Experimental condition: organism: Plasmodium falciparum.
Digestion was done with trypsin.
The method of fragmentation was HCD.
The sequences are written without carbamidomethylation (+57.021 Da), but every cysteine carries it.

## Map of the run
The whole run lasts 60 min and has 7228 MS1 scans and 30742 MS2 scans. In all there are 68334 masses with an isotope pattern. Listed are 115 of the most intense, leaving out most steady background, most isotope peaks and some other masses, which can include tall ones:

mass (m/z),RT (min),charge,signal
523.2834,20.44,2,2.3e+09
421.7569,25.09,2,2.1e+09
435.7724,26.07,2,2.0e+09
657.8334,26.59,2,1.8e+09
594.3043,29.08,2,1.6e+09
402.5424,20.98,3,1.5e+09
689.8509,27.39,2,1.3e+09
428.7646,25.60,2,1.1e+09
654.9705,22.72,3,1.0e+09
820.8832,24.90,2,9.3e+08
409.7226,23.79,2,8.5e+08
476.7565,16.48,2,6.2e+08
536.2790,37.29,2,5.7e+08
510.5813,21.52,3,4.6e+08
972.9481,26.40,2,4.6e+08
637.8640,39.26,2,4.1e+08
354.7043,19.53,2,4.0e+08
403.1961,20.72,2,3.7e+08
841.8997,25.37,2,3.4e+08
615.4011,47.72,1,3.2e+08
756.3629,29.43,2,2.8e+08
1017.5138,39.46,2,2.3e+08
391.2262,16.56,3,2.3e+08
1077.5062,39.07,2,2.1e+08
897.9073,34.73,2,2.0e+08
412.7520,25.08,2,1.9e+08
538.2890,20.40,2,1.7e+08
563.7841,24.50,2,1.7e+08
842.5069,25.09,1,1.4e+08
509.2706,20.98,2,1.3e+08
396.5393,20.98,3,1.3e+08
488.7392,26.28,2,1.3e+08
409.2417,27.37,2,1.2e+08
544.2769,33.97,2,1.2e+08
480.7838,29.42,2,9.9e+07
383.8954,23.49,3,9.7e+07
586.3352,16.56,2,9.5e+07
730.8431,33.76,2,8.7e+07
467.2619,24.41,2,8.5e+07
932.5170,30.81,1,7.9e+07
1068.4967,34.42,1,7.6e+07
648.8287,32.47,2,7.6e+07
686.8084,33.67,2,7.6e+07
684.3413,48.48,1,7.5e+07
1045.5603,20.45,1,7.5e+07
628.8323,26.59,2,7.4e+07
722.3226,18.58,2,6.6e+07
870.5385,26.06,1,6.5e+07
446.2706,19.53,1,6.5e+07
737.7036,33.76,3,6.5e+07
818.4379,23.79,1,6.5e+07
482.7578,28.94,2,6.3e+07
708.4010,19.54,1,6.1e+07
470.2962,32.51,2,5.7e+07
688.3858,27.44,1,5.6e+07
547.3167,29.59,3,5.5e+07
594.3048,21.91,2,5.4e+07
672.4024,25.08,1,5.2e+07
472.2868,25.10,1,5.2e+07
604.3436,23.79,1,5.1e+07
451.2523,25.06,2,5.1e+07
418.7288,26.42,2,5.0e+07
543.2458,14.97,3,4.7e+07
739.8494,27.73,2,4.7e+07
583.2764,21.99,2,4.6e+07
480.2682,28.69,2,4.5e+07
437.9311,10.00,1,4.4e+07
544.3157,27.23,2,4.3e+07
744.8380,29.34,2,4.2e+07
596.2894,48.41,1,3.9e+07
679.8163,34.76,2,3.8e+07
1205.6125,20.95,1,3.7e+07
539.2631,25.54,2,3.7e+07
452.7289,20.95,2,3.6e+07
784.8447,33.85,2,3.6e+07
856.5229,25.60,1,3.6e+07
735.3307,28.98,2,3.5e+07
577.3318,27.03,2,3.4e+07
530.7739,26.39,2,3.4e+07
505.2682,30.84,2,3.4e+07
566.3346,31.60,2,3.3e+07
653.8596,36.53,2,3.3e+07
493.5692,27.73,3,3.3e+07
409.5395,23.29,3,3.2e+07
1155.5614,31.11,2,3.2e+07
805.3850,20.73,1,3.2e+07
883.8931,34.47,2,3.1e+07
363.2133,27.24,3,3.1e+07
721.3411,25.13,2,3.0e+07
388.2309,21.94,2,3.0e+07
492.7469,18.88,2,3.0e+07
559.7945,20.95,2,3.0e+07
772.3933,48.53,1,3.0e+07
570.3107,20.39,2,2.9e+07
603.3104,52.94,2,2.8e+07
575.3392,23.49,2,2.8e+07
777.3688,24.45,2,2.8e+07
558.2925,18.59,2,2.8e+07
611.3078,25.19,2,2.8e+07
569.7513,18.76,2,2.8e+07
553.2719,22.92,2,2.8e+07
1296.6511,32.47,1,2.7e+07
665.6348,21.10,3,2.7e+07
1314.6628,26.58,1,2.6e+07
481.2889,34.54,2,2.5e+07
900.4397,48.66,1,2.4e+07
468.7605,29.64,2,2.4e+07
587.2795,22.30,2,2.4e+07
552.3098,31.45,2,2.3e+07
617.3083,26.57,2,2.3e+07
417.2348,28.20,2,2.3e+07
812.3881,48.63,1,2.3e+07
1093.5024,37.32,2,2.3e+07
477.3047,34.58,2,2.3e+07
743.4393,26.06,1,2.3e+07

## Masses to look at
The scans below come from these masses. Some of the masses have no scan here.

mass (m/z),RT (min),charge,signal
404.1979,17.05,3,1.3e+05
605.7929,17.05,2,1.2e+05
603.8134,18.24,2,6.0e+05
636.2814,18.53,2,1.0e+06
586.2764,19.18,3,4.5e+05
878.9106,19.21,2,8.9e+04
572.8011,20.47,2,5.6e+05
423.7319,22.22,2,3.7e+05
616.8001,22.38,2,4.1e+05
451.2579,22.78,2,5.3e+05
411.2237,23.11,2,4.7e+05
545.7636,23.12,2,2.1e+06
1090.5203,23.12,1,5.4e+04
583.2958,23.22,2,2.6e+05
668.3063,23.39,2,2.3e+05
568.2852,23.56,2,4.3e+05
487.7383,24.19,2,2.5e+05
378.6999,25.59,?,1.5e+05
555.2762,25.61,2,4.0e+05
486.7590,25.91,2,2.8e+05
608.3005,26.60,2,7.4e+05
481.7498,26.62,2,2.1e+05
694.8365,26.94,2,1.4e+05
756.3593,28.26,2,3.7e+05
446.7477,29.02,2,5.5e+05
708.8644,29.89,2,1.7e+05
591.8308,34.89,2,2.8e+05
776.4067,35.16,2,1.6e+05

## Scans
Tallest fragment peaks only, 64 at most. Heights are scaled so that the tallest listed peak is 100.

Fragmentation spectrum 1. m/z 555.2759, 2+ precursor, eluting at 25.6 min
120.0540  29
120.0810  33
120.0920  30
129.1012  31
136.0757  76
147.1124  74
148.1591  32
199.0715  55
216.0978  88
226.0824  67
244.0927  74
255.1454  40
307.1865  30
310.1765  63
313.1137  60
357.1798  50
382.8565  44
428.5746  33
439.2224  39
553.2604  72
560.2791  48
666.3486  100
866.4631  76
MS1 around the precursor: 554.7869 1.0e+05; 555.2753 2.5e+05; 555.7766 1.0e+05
Peak labels:
y1	147.1124
y2	310.1765
y3	439.2224
y4	553.2604
y5	666.3486
y7	866.4631
b2	244.0927
y1-H2O	129.1012
b2-H2O	226.0824
b3-H2O	313.1137
a2	216.0978
int(LNE)	357.1798
Y immonium	136.0757
Matches:
- NESILNEYK, 0.99

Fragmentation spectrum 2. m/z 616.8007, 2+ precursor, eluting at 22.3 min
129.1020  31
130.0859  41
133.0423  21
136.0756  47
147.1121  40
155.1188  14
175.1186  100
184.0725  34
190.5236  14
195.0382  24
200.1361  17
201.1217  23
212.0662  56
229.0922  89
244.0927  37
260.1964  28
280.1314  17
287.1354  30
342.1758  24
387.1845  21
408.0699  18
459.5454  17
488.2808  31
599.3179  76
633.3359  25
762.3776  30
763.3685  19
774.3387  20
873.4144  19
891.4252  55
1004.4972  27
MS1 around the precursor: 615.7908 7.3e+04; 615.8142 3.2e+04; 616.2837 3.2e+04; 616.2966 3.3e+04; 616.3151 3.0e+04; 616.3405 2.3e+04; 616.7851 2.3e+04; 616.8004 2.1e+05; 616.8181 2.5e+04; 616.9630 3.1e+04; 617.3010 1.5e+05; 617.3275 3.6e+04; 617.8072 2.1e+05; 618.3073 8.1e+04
Peak labels:
y1	147.1121
y2	260.1964
y5	633.3359
y6	762.3776
y7	891.4252
y8	1004.4972
b2	229.0922
b3	342.1758
y1-H2O	129.1020
y1-NH3	130.0859
y7-H2O	873.4144
b2-NH3	212.0662
int(EN)	244.0927
C(cam) immonium	133.0423
Matches:
- NNLEENCVIK, 0.99

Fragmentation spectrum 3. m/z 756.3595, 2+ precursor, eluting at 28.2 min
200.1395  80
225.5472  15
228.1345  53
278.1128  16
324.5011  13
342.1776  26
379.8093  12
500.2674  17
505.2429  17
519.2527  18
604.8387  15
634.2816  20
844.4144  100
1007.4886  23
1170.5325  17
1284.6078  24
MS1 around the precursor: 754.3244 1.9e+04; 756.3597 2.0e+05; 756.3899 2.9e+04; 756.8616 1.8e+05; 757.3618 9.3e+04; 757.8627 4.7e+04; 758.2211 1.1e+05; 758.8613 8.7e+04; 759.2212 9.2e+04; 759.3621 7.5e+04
Peak labels:
y5	519.2527
y6	634.2816
y8	844.4144
y9	1007.4886
y10	1170.5325
y11	1284.6078
b2	228.1345
b3	342.1776
b4	505.2429
a2	200.1395
int(NY)	278.1128
Matches:
- NLNYYPLDNSGNK, 0.99

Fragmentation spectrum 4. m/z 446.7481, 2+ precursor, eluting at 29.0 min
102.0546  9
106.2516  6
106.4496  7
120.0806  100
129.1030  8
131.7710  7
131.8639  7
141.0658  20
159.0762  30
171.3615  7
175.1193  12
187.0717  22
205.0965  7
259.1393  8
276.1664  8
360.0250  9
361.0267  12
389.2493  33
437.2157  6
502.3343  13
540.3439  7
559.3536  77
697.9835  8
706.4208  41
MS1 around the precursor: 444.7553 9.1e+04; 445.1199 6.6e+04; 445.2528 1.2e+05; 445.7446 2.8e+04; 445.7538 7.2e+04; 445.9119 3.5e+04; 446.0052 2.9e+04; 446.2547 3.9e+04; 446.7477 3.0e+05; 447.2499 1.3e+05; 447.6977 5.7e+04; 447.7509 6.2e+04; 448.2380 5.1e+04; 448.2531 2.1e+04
Peak labels:
y1	175.1193
y2	276.1664
y3	389.2493
y4	502.3343
y5	559.3536
y6	706.4208
b2	187.0717
y2-NH3	259.1393
a2	159.0762
int(FG)	205.0965
E immonium	102.0546
F immonium	120.0806
Matches:
- GEFGIITR, 0.99

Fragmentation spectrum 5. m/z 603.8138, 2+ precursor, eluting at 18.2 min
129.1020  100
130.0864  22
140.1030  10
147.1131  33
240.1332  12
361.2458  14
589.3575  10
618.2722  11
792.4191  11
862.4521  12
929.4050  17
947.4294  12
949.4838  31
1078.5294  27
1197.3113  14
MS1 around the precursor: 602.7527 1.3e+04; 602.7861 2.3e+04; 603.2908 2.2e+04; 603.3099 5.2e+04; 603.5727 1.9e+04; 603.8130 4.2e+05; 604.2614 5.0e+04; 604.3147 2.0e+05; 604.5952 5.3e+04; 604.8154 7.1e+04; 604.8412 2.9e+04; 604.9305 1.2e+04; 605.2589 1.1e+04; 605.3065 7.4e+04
Peak labels:
y1	147.1131
y3	361.2458
y5	589.3575
y8	862.4521
y9	949.4838
y10	1078.5294
b6	618.2722
b9	947.4294
y1-H2O	129.1020
y1-NH3	130.0864
b2-H2O	240.1332
Matches:
- KESASDIDTIK, 0.99

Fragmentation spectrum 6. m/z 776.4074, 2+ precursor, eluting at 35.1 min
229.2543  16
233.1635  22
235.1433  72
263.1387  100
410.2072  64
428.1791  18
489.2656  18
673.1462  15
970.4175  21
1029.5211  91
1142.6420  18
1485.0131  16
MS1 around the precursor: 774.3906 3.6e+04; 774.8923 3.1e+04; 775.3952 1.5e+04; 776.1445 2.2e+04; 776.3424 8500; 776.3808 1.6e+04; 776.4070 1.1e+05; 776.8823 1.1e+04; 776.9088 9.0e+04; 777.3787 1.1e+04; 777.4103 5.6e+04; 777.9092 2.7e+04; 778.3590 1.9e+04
Peak labels:
y4	489.2656
y9	1029.5211
b2	263.1387
b3	410.2072
a2	235.1433
int(PSNE)	428.1791
Matches:
- YVFLPSNEIDVQK, 0.90

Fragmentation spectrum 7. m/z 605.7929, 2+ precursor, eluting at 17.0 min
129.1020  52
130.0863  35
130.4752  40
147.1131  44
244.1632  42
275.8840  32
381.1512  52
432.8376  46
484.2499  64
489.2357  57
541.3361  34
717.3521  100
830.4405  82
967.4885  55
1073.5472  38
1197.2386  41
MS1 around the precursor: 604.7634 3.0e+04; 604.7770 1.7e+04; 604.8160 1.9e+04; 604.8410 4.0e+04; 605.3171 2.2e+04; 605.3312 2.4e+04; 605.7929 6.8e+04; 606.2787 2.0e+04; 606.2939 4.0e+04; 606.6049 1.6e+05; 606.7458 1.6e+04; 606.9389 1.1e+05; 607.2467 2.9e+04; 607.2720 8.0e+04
Peak labels:
y4	489.2357
y6	717.3521
y7	830.4405
y8	967.4885
y8++	484.2499
b3	381.1512
Matches:
- NEHIIDEANR, 0.90

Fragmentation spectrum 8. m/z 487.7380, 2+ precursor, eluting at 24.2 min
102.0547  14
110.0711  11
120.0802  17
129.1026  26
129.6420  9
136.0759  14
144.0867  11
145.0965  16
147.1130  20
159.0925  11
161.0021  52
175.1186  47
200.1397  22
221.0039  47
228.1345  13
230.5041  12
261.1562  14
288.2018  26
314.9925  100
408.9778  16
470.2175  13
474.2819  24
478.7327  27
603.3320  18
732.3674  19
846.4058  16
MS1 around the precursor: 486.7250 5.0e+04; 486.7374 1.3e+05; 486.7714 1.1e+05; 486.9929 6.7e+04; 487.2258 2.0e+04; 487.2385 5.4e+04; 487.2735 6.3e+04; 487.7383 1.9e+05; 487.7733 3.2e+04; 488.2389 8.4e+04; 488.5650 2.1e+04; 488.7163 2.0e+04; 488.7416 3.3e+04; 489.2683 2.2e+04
Peak labels:
y1	175.1186
y2	288.2018
y3	474.2819
y4	603.3320
y5	732.3674
y6	846.4058
p-H2O++	478.7327
E immonium	102.0547
W immonium	159.0925
Matches:
- QNEEWLR, 0.99

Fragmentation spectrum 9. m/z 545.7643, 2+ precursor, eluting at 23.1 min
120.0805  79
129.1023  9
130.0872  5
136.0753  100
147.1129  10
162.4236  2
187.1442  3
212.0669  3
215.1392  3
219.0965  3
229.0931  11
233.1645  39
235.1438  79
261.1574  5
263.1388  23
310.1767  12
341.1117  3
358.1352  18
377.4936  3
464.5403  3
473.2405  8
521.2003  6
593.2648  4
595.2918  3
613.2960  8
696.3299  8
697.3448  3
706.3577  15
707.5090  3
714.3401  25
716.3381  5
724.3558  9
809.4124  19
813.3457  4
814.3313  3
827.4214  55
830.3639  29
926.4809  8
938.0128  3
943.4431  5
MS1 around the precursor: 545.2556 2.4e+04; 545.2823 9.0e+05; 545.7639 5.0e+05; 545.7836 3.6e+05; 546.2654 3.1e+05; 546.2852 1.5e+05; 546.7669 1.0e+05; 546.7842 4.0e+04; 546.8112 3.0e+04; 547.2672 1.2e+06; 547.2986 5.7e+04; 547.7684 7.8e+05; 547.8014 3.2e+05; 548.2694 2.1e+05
Peak labels:
y1	147.1129
y2	310.1767
y3	473.2405
y5	716.3381
y6	830.3639
y7	943.4431
b2	261.1574
y1-H2O	129.1023
y1-NH3	130.0872
y6-NH3	813.3457
a2	233.1645
int(NN)	229.0931
int(NNE)	358.1352
int(NNEY)	521.2003
F immonium	120.0805
Y immonium	136.0753
Matches:
- FINNEYYK, 0.99

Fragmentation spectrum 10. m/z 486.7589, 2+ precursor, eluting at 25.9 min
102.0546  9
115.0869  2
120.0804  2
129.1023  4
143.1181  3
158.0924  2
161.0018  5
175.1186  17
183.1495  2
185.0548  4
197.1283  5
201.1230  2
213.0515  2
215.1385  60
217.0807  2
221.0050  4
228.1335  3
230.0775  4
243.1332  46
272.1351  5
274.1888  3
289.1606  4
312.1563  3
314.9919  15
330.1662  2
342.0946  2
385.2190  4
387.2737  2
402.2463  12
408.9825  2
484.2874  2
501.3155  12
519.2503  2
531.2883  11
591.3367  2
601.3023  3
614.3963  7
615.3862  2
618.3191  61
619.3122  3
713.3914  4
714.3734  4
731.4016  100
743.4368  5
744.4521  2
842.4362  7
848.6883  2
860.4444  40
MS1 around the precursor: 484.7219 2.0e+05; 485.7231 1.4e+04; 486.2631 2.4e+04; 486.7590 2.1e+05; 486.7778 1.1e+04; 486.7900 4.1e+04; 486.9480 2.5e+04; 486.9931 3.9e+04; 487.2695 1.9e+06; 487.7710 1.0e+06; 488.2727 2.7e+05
Peak labels:
y1	175.1186
y2	274.1888
y3	387.2737
y4	501.3155
y5	614.3963
y6	743.4368
b2	230.0775
y1-NH3	158.0924
y4-NH3	484.2874
b2-NH3	213.0515
b3-NH3	342.0946
E immonium	102.0546
Matches:
- DNELNIVR, 0.90

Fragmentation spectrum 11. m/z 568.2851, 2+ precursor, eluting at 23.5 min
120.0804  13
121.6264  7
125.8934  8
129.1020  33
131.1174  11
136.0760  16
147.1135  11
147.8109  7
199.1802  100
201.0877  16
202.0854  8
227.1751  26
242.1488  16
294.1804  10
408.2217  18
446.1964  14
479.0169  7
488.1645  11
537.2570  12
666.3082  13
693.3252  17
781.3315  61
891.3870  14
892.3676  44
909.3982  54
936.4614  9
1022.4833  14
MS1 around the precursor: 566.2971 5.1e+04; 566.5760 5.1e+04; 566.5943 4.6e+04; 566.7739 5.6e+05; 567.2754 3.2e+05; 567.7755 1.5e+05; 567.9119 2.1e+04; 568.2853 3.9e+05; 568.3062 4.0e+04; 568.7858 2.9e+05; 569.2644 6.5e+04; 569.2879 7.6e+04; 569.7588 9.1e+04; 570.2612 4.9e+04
Peak labels:
y1	147.1135
y2	294.1804
y3	408.2217
y4	537.2570
y5	666.3082
y6	781.3315
y7	909.3982
y8	1022.4833
b2	227.1751
y1-H2O	129.1020
y7-H2O	891.3870
y7-NH3	892.3676
y7-H2O++	446.1964
a2	199.1802
int(LQ)	242.1488
int(DEEN)	488.1645
F immonium	120.0804
Matches:
- LLQDEENFK, 0.99

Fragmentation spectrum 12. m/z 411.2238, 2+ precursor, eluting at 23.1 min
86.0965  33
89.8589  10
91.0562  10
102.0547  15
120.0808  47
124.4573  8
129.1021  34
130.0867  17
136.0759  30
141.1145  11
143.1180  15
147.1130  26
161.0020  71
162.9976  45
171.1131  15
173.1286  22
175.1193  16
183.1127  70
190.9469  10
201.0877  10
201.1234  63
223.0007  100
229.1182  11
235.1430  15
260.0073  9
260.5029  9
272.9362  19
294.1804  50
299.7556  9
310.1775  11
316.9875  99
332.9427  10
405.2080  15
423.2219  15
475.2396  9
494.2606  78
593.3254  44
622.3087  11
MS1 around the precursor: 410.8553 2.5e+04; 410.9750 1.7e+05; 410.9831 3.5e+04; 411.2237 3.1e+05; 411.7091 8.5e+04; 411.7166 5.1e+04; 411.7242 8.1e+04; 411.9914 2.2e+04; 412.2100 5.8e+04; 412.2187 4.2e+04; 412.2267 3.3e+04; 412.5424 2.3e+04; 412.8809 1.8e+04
Peak labels:
y1	147.1130
y2	294.1804
y3	423.2219
y4	494.2606
y5	593.3254
b2	229.1182
y1-H2O	129.1021
y1-NH3	130.0867
y3-H2O	405.2080
b3-H2O	310.1775
a1	102.0547
a2	201.1234
F immonium	120.0808
Matches:
- EVVAEFK, 0.90

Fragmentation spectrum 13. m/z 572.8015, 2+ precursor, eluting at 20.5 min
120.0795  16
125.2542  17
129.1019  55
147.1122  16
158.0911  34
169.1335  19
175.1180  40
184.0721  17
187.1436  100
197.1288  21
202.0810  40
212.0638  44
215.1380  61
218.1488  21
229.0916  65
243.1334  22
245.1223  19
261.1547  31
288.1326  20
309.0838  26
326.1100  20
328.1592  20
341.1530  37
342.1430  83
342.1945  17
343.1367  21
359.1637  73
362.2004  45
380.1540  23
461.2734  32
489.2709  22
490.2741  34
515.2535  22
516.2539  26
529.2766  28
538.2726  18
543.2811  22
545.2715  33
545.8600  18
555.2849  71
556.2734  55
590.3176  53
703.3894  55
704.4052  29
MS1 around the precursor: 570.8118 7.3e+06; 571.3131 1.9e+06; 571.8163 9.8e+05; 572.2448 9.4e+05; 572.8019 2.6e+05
Peak labels:
y1	147.1122
y2	261.1547
y3	362.2004
y4	461.2734
y5	590.3176
y6	703.3894
b2	229.0916
b3	343.1367
b5	555.2849
y1-H2O	129.1019
b2-NH3	212.0638
b3-NH3	326.1100
b5-NH3	538.2726
int(NNV)	328.1592
Matches:
- NNNVIEVTNK, 0.99

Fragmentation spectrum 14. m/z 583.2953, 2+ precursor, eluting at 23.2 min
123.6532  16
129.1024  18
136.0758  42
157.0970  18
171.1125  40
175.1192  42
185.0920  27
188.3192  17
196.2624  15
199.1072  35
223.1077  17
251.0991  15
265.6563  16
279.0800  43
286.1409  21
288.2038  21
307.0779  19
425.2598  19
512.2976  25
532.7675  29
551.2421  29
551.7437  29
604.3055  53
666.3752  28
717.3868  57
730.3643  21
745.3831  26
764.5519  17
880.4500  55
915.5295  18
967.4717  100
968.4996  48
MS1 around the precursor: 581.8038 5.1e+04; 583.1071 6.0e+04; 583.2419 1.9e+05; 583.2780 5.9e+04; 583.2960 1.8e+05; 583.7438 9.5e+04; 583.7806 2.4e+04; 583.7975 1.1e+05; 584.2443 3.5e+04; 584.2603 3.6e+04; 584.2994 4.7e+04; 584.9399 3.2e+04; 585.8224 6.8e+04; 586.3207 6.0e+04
Peak labels:
y1	175.1192
y5	604.3055
y6	717.3868
y7	880.4500
y8	967.4717
y9++	532.7675
b2	199.1072
b3	286.1409
a2	171.1125
int(PS-CO)	157.0970
int(PS)	185.0920
Y immonium	136.0758
Matches:
- TPSYINDTVR, 0.99

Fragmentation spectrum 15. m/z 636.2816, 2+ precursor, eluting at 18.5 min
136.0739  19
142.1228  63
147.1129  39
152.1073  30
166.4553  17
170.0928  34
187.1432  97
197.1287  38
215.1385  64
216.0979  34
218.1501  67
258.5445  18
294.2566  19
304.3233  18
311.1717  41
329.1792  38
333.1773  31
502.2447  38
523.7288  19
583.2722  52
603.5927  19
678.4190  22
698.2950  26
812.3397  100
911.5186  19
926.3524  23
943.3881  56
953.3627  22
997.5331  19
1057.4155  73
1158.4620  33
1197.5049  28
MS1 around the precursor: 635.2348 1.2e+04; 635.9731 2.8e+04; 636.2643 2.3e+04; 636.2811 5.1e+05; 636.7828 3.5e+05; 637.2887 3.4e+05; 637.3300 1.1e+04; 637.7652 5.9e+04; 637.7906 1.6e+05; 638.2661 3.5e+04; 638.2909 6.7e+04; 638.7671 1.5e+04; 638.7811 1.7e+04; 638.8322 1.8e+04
Peak labels:
y1	147.1129
y2	218.1501
y3	333.1773
y5	583.2722
y6	698.2950
y7	812.3397
y8	943.3881
y9	1057.4155
y10	1158.4620
b2	215.1385
b3	329.1792
y8-NH3	926.3524
b2-H2O	197.1287
b3-H2O	311.1717
a2	187.1432
int(TN)	216.0979
Y immonium	136.0739
Matches:
- LTNMNDSYDAK, 0.99

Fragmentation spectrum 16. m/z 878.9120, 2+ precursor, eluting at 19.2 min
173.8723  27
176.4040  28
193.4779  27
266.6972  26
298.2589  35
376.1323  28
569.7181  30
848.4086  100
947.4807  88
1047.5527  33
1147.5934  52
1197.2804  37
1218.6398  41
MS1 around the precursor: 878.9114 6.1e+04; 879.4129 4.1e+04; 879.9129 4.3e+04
Peak labels:
y8	848.4086
y9	947.4807
y11	1147.5934
y12	1218.6398
b4	376.1323
Matches:
- ASGCYATVVGQSEDGKK, 0.90

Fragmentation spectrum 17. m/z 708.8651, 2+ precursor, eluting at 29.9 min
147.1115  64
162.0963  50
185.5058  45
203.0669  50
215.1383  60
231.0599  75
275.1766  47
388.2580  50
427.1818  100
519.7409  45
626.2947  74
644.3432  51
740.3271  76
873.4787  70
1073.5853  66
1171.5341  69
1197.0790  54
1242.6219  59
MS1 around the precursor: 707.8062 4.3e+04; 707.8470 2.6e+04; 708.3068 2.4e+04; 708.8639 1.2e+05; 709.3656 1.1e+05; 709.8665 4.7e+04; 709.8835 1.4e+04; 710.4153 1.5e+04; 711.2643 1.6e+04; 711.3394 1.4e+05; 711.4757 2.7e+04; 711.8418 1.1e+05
Peak labels:
y1	147.1115
y2	275.1766
y3	388.2580
y7	873.4787
y9	1073.5853
b2	231.0599
b4-H2O	427.1818
a2	203.0669
int(IT)	215.1383
Matches:
- DDITVNEEILQK, 0.99

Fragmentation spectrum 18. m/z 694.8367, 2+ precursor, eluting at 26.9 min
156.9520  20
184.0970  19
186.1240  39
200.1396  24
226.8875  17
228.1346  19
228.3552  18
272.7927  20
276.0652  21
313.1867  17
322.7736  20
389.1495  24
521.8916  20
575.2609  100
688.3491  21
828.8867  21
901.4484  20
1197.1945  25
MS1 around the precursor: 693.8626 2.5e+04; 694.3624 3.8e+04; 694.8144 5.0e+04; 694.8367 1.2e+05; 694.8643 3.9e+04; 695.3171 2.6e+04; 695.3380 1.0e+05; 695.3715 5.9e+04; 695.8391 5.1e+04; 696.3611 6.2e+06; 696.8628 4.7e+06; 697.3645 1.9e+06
Peak labels:
y5	575.2609
y6	688.3491
y8	901.4484
b3	389.1495
y2-H2O	186.1240
int(VNV)	313.1867
Matches:
- ICDVNVLPCNGK, 0.90

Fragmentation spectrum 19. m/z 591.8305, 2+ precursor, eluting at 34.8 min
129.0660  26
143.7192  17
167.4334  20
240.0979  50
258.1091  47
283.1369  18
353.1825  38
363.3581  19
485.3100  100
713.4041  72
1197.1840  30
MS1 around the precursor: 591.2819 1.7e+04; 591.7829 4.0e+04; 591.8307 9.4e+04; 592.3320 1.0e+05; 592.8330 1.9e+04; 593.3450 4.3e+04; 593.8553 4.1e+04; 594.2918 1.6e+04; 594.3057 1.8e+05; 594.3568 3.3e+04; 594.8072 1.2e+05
Peak labels:
y4	485.3100
y6	713.4041
b2	258.1091
b2-H2O	240.0979
b3-H2O	353.1825
Matches:
- EQLVPMPQLK, 0.90

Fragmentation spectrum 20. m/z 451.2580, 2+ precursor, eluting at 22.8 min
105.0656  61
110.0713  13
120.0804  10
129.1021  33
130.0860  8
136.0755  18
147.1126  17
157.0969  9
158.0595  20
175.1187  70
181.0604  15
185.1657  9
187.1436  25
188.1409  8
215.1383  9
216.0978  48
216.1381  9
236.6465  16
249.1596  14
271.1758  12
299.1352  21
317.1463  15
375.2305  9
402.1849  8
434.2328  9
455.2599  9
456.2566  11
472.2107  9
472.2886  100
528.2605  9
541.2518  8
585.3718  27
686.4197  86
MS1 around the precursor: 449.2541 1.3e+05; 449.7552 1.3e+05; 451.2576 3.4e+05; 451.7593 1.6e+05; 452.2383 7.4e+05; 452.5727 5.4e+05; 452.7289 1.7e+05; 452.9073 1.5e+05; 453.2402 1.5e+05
Peak labels:
y1	175.1187
y3	375.2305
y4	472.2886
y4++	236.6465
y5	585.3718
y6	686.4197
b2	216.0978
b3	317.1463
y4-NH3	455.2599
b3-H2O	299.1352
int(TL-CO)	187.1436
int(TL)	215.1383
Matches:
- SQTLPLSR, 0.99

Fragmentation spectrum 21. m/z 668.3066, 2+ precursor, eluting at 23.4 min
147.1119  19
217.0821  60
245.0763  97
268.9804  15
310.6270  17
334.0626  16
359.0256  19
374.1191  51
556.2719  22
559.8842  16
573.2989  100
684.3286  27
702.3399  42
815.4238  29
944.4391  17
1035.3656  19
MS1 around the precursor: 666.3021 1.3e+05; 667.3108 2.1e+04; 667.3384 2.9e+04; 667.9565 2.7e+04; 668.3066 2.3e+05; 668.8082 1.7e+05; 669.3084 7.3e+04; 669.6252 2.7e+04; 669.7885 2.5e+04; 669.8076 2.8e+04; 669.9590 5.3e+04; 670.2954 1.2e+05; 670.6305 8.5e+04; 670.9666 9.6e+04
Peak labels:
y1	147.1119
y5	573.2989
y6	702.3399
y7	815.4238
b2	245.0763
b3	374.1191
y5-NH3	556.2719
y6-H2O	684.3286
a2	217.0821
Matches:
- DEEFIEPNNTK, 0.99

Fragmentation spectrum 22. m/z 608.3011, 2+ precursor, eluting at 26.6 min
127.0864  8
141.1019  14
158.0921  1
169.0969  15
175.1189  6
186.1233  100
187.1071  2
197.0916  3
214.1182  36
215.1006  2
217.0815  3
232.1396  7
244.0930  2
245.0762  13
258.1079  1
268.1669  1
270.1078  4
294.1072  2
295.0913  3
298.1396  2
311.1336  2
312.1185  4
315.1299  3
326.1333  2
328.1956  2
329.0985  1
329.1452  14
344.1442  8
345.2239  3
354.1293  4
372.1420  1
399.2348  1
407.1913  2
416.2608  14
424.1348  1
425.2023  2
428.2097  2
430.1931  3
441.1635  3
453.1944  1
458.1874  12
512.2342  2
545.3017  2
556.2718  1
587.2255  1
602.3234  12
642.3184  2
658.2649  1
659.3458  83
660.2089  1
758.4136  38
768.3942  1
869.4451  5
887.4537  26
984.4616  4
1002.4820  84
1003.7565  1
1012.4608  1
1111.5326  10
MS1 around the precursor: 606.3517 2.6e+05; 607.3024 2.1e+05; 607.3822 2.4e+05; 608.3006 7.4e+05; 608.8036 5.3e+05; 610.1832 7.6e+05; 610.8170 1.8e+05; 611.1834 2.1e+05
Peak labels:
y1	175.1189
y2	232.1396
y3	345.2239
y4	416.2608
y5	545.3017
y6	602.3234
y7	659.3458
y8	758.4136
y9	887.4537
y10	1002.4820
b2	214.1182
b3	329.1452
b4	458.1874
b10	984.4616
y1-NH3	158.0921
y3-NH3	328.1956
y4-NH3	399.2348
y7-NH3	642.3184
y9-H2O	869.4451
b2-NH3	197.0916
b3-H2O	311.1336
b3-NH3	312.1185
b4-NH3	441.1635
a2	186.1233
a4	430.1931
int(VD-CO)	187.1071
int(VD)	215.1006
int(DE-CO)	217.0815
int(GGE)	244.0930
int(DE)	245.0762
int(GEA)	258.1079
int(GGEA)	315.1299
int(VDE-H2O)	326.1333
int(VDE)	344.1442
Matches:
- NVDEVGGEALGR, 0.99

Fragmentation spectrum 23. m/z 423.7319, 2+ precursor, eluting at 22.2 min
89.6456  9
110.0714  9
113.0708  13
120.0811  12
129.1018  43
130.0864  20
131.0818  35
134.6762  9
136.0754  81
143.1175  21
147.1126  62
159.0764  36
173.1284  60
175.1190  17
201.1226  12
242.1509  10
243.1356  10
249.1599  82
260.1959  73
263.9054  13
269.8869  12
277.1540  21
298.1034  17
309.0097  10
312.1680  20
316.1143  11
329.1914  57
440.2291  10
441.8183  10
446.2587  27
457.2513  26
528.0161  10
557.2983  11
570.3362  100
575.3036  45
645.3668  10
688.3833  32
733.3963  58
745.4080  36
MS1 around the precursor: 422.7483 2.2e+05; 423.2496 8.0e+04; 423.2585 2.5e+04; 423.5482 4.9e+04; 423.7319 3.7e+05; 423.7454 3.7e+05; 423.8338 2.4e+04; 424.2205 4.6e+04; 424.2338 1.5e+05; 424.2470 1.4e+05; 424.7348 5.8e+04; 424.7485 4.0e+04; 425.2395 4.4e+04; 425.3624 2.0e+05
Peak labels:
y1	147.1126
y2	260.1959
y4	446.2587
y5	575.3036
y6	688.3833
y7	745.4080
b2	159.0764
y1-H2O	129.1018
y1-NH3	130.0864
y5-H2O	557.2983
a2	131.0818
int(EAD-H2O)	298.1034
int(EAD)	316.1143
Matches:
- TGLEADIK, 0.99

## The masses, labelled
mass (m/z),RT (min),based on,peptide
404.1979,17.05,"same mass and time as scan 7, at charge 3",NEHIIDEANR
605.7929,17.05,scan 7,NEHIIDEANR
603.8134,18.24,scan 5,KESASDIDTIK
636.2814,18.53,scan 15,LTNMNDSYDAK
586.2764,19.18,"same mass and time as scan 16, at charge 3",ASGCYATVVGQSEDGKK
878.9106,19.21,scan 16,ASGCYATVVGQSEDGKK
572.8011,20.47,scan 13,NNNVIEVTNK
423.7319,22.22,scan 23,TGLEADIK
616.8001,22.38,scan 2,NNLEENCVIK
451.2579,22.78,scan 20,SQTLPLSR
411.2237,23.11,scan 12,EVVAEFK
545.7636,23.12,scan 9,FINNEYYK
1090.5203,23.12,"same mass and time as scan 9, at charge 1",FINNEYYK
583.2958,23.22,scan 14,TPSYINDTVR
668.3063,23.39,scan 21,DEEFIEPNNTK
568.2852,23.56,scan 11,LLQDEENFK
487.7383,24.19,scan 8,QNEEWLR
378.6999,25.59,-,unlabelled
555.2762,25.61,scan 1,NESILNEYK
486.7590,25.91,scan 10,DNELNIVR
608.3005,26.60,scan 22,NVDEVGGEALGR
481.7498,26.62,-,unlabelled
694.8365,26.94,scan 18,ICDVNVLPCNGK
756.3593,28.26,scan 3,NLNYYPLDNSGNK
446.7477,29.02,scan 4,GEFGIITR
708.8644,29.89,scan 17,DDITVNEEILQK
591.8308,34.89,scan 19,EQLVPMPQLK
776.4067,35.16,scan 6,YVFLPSNEIDVQK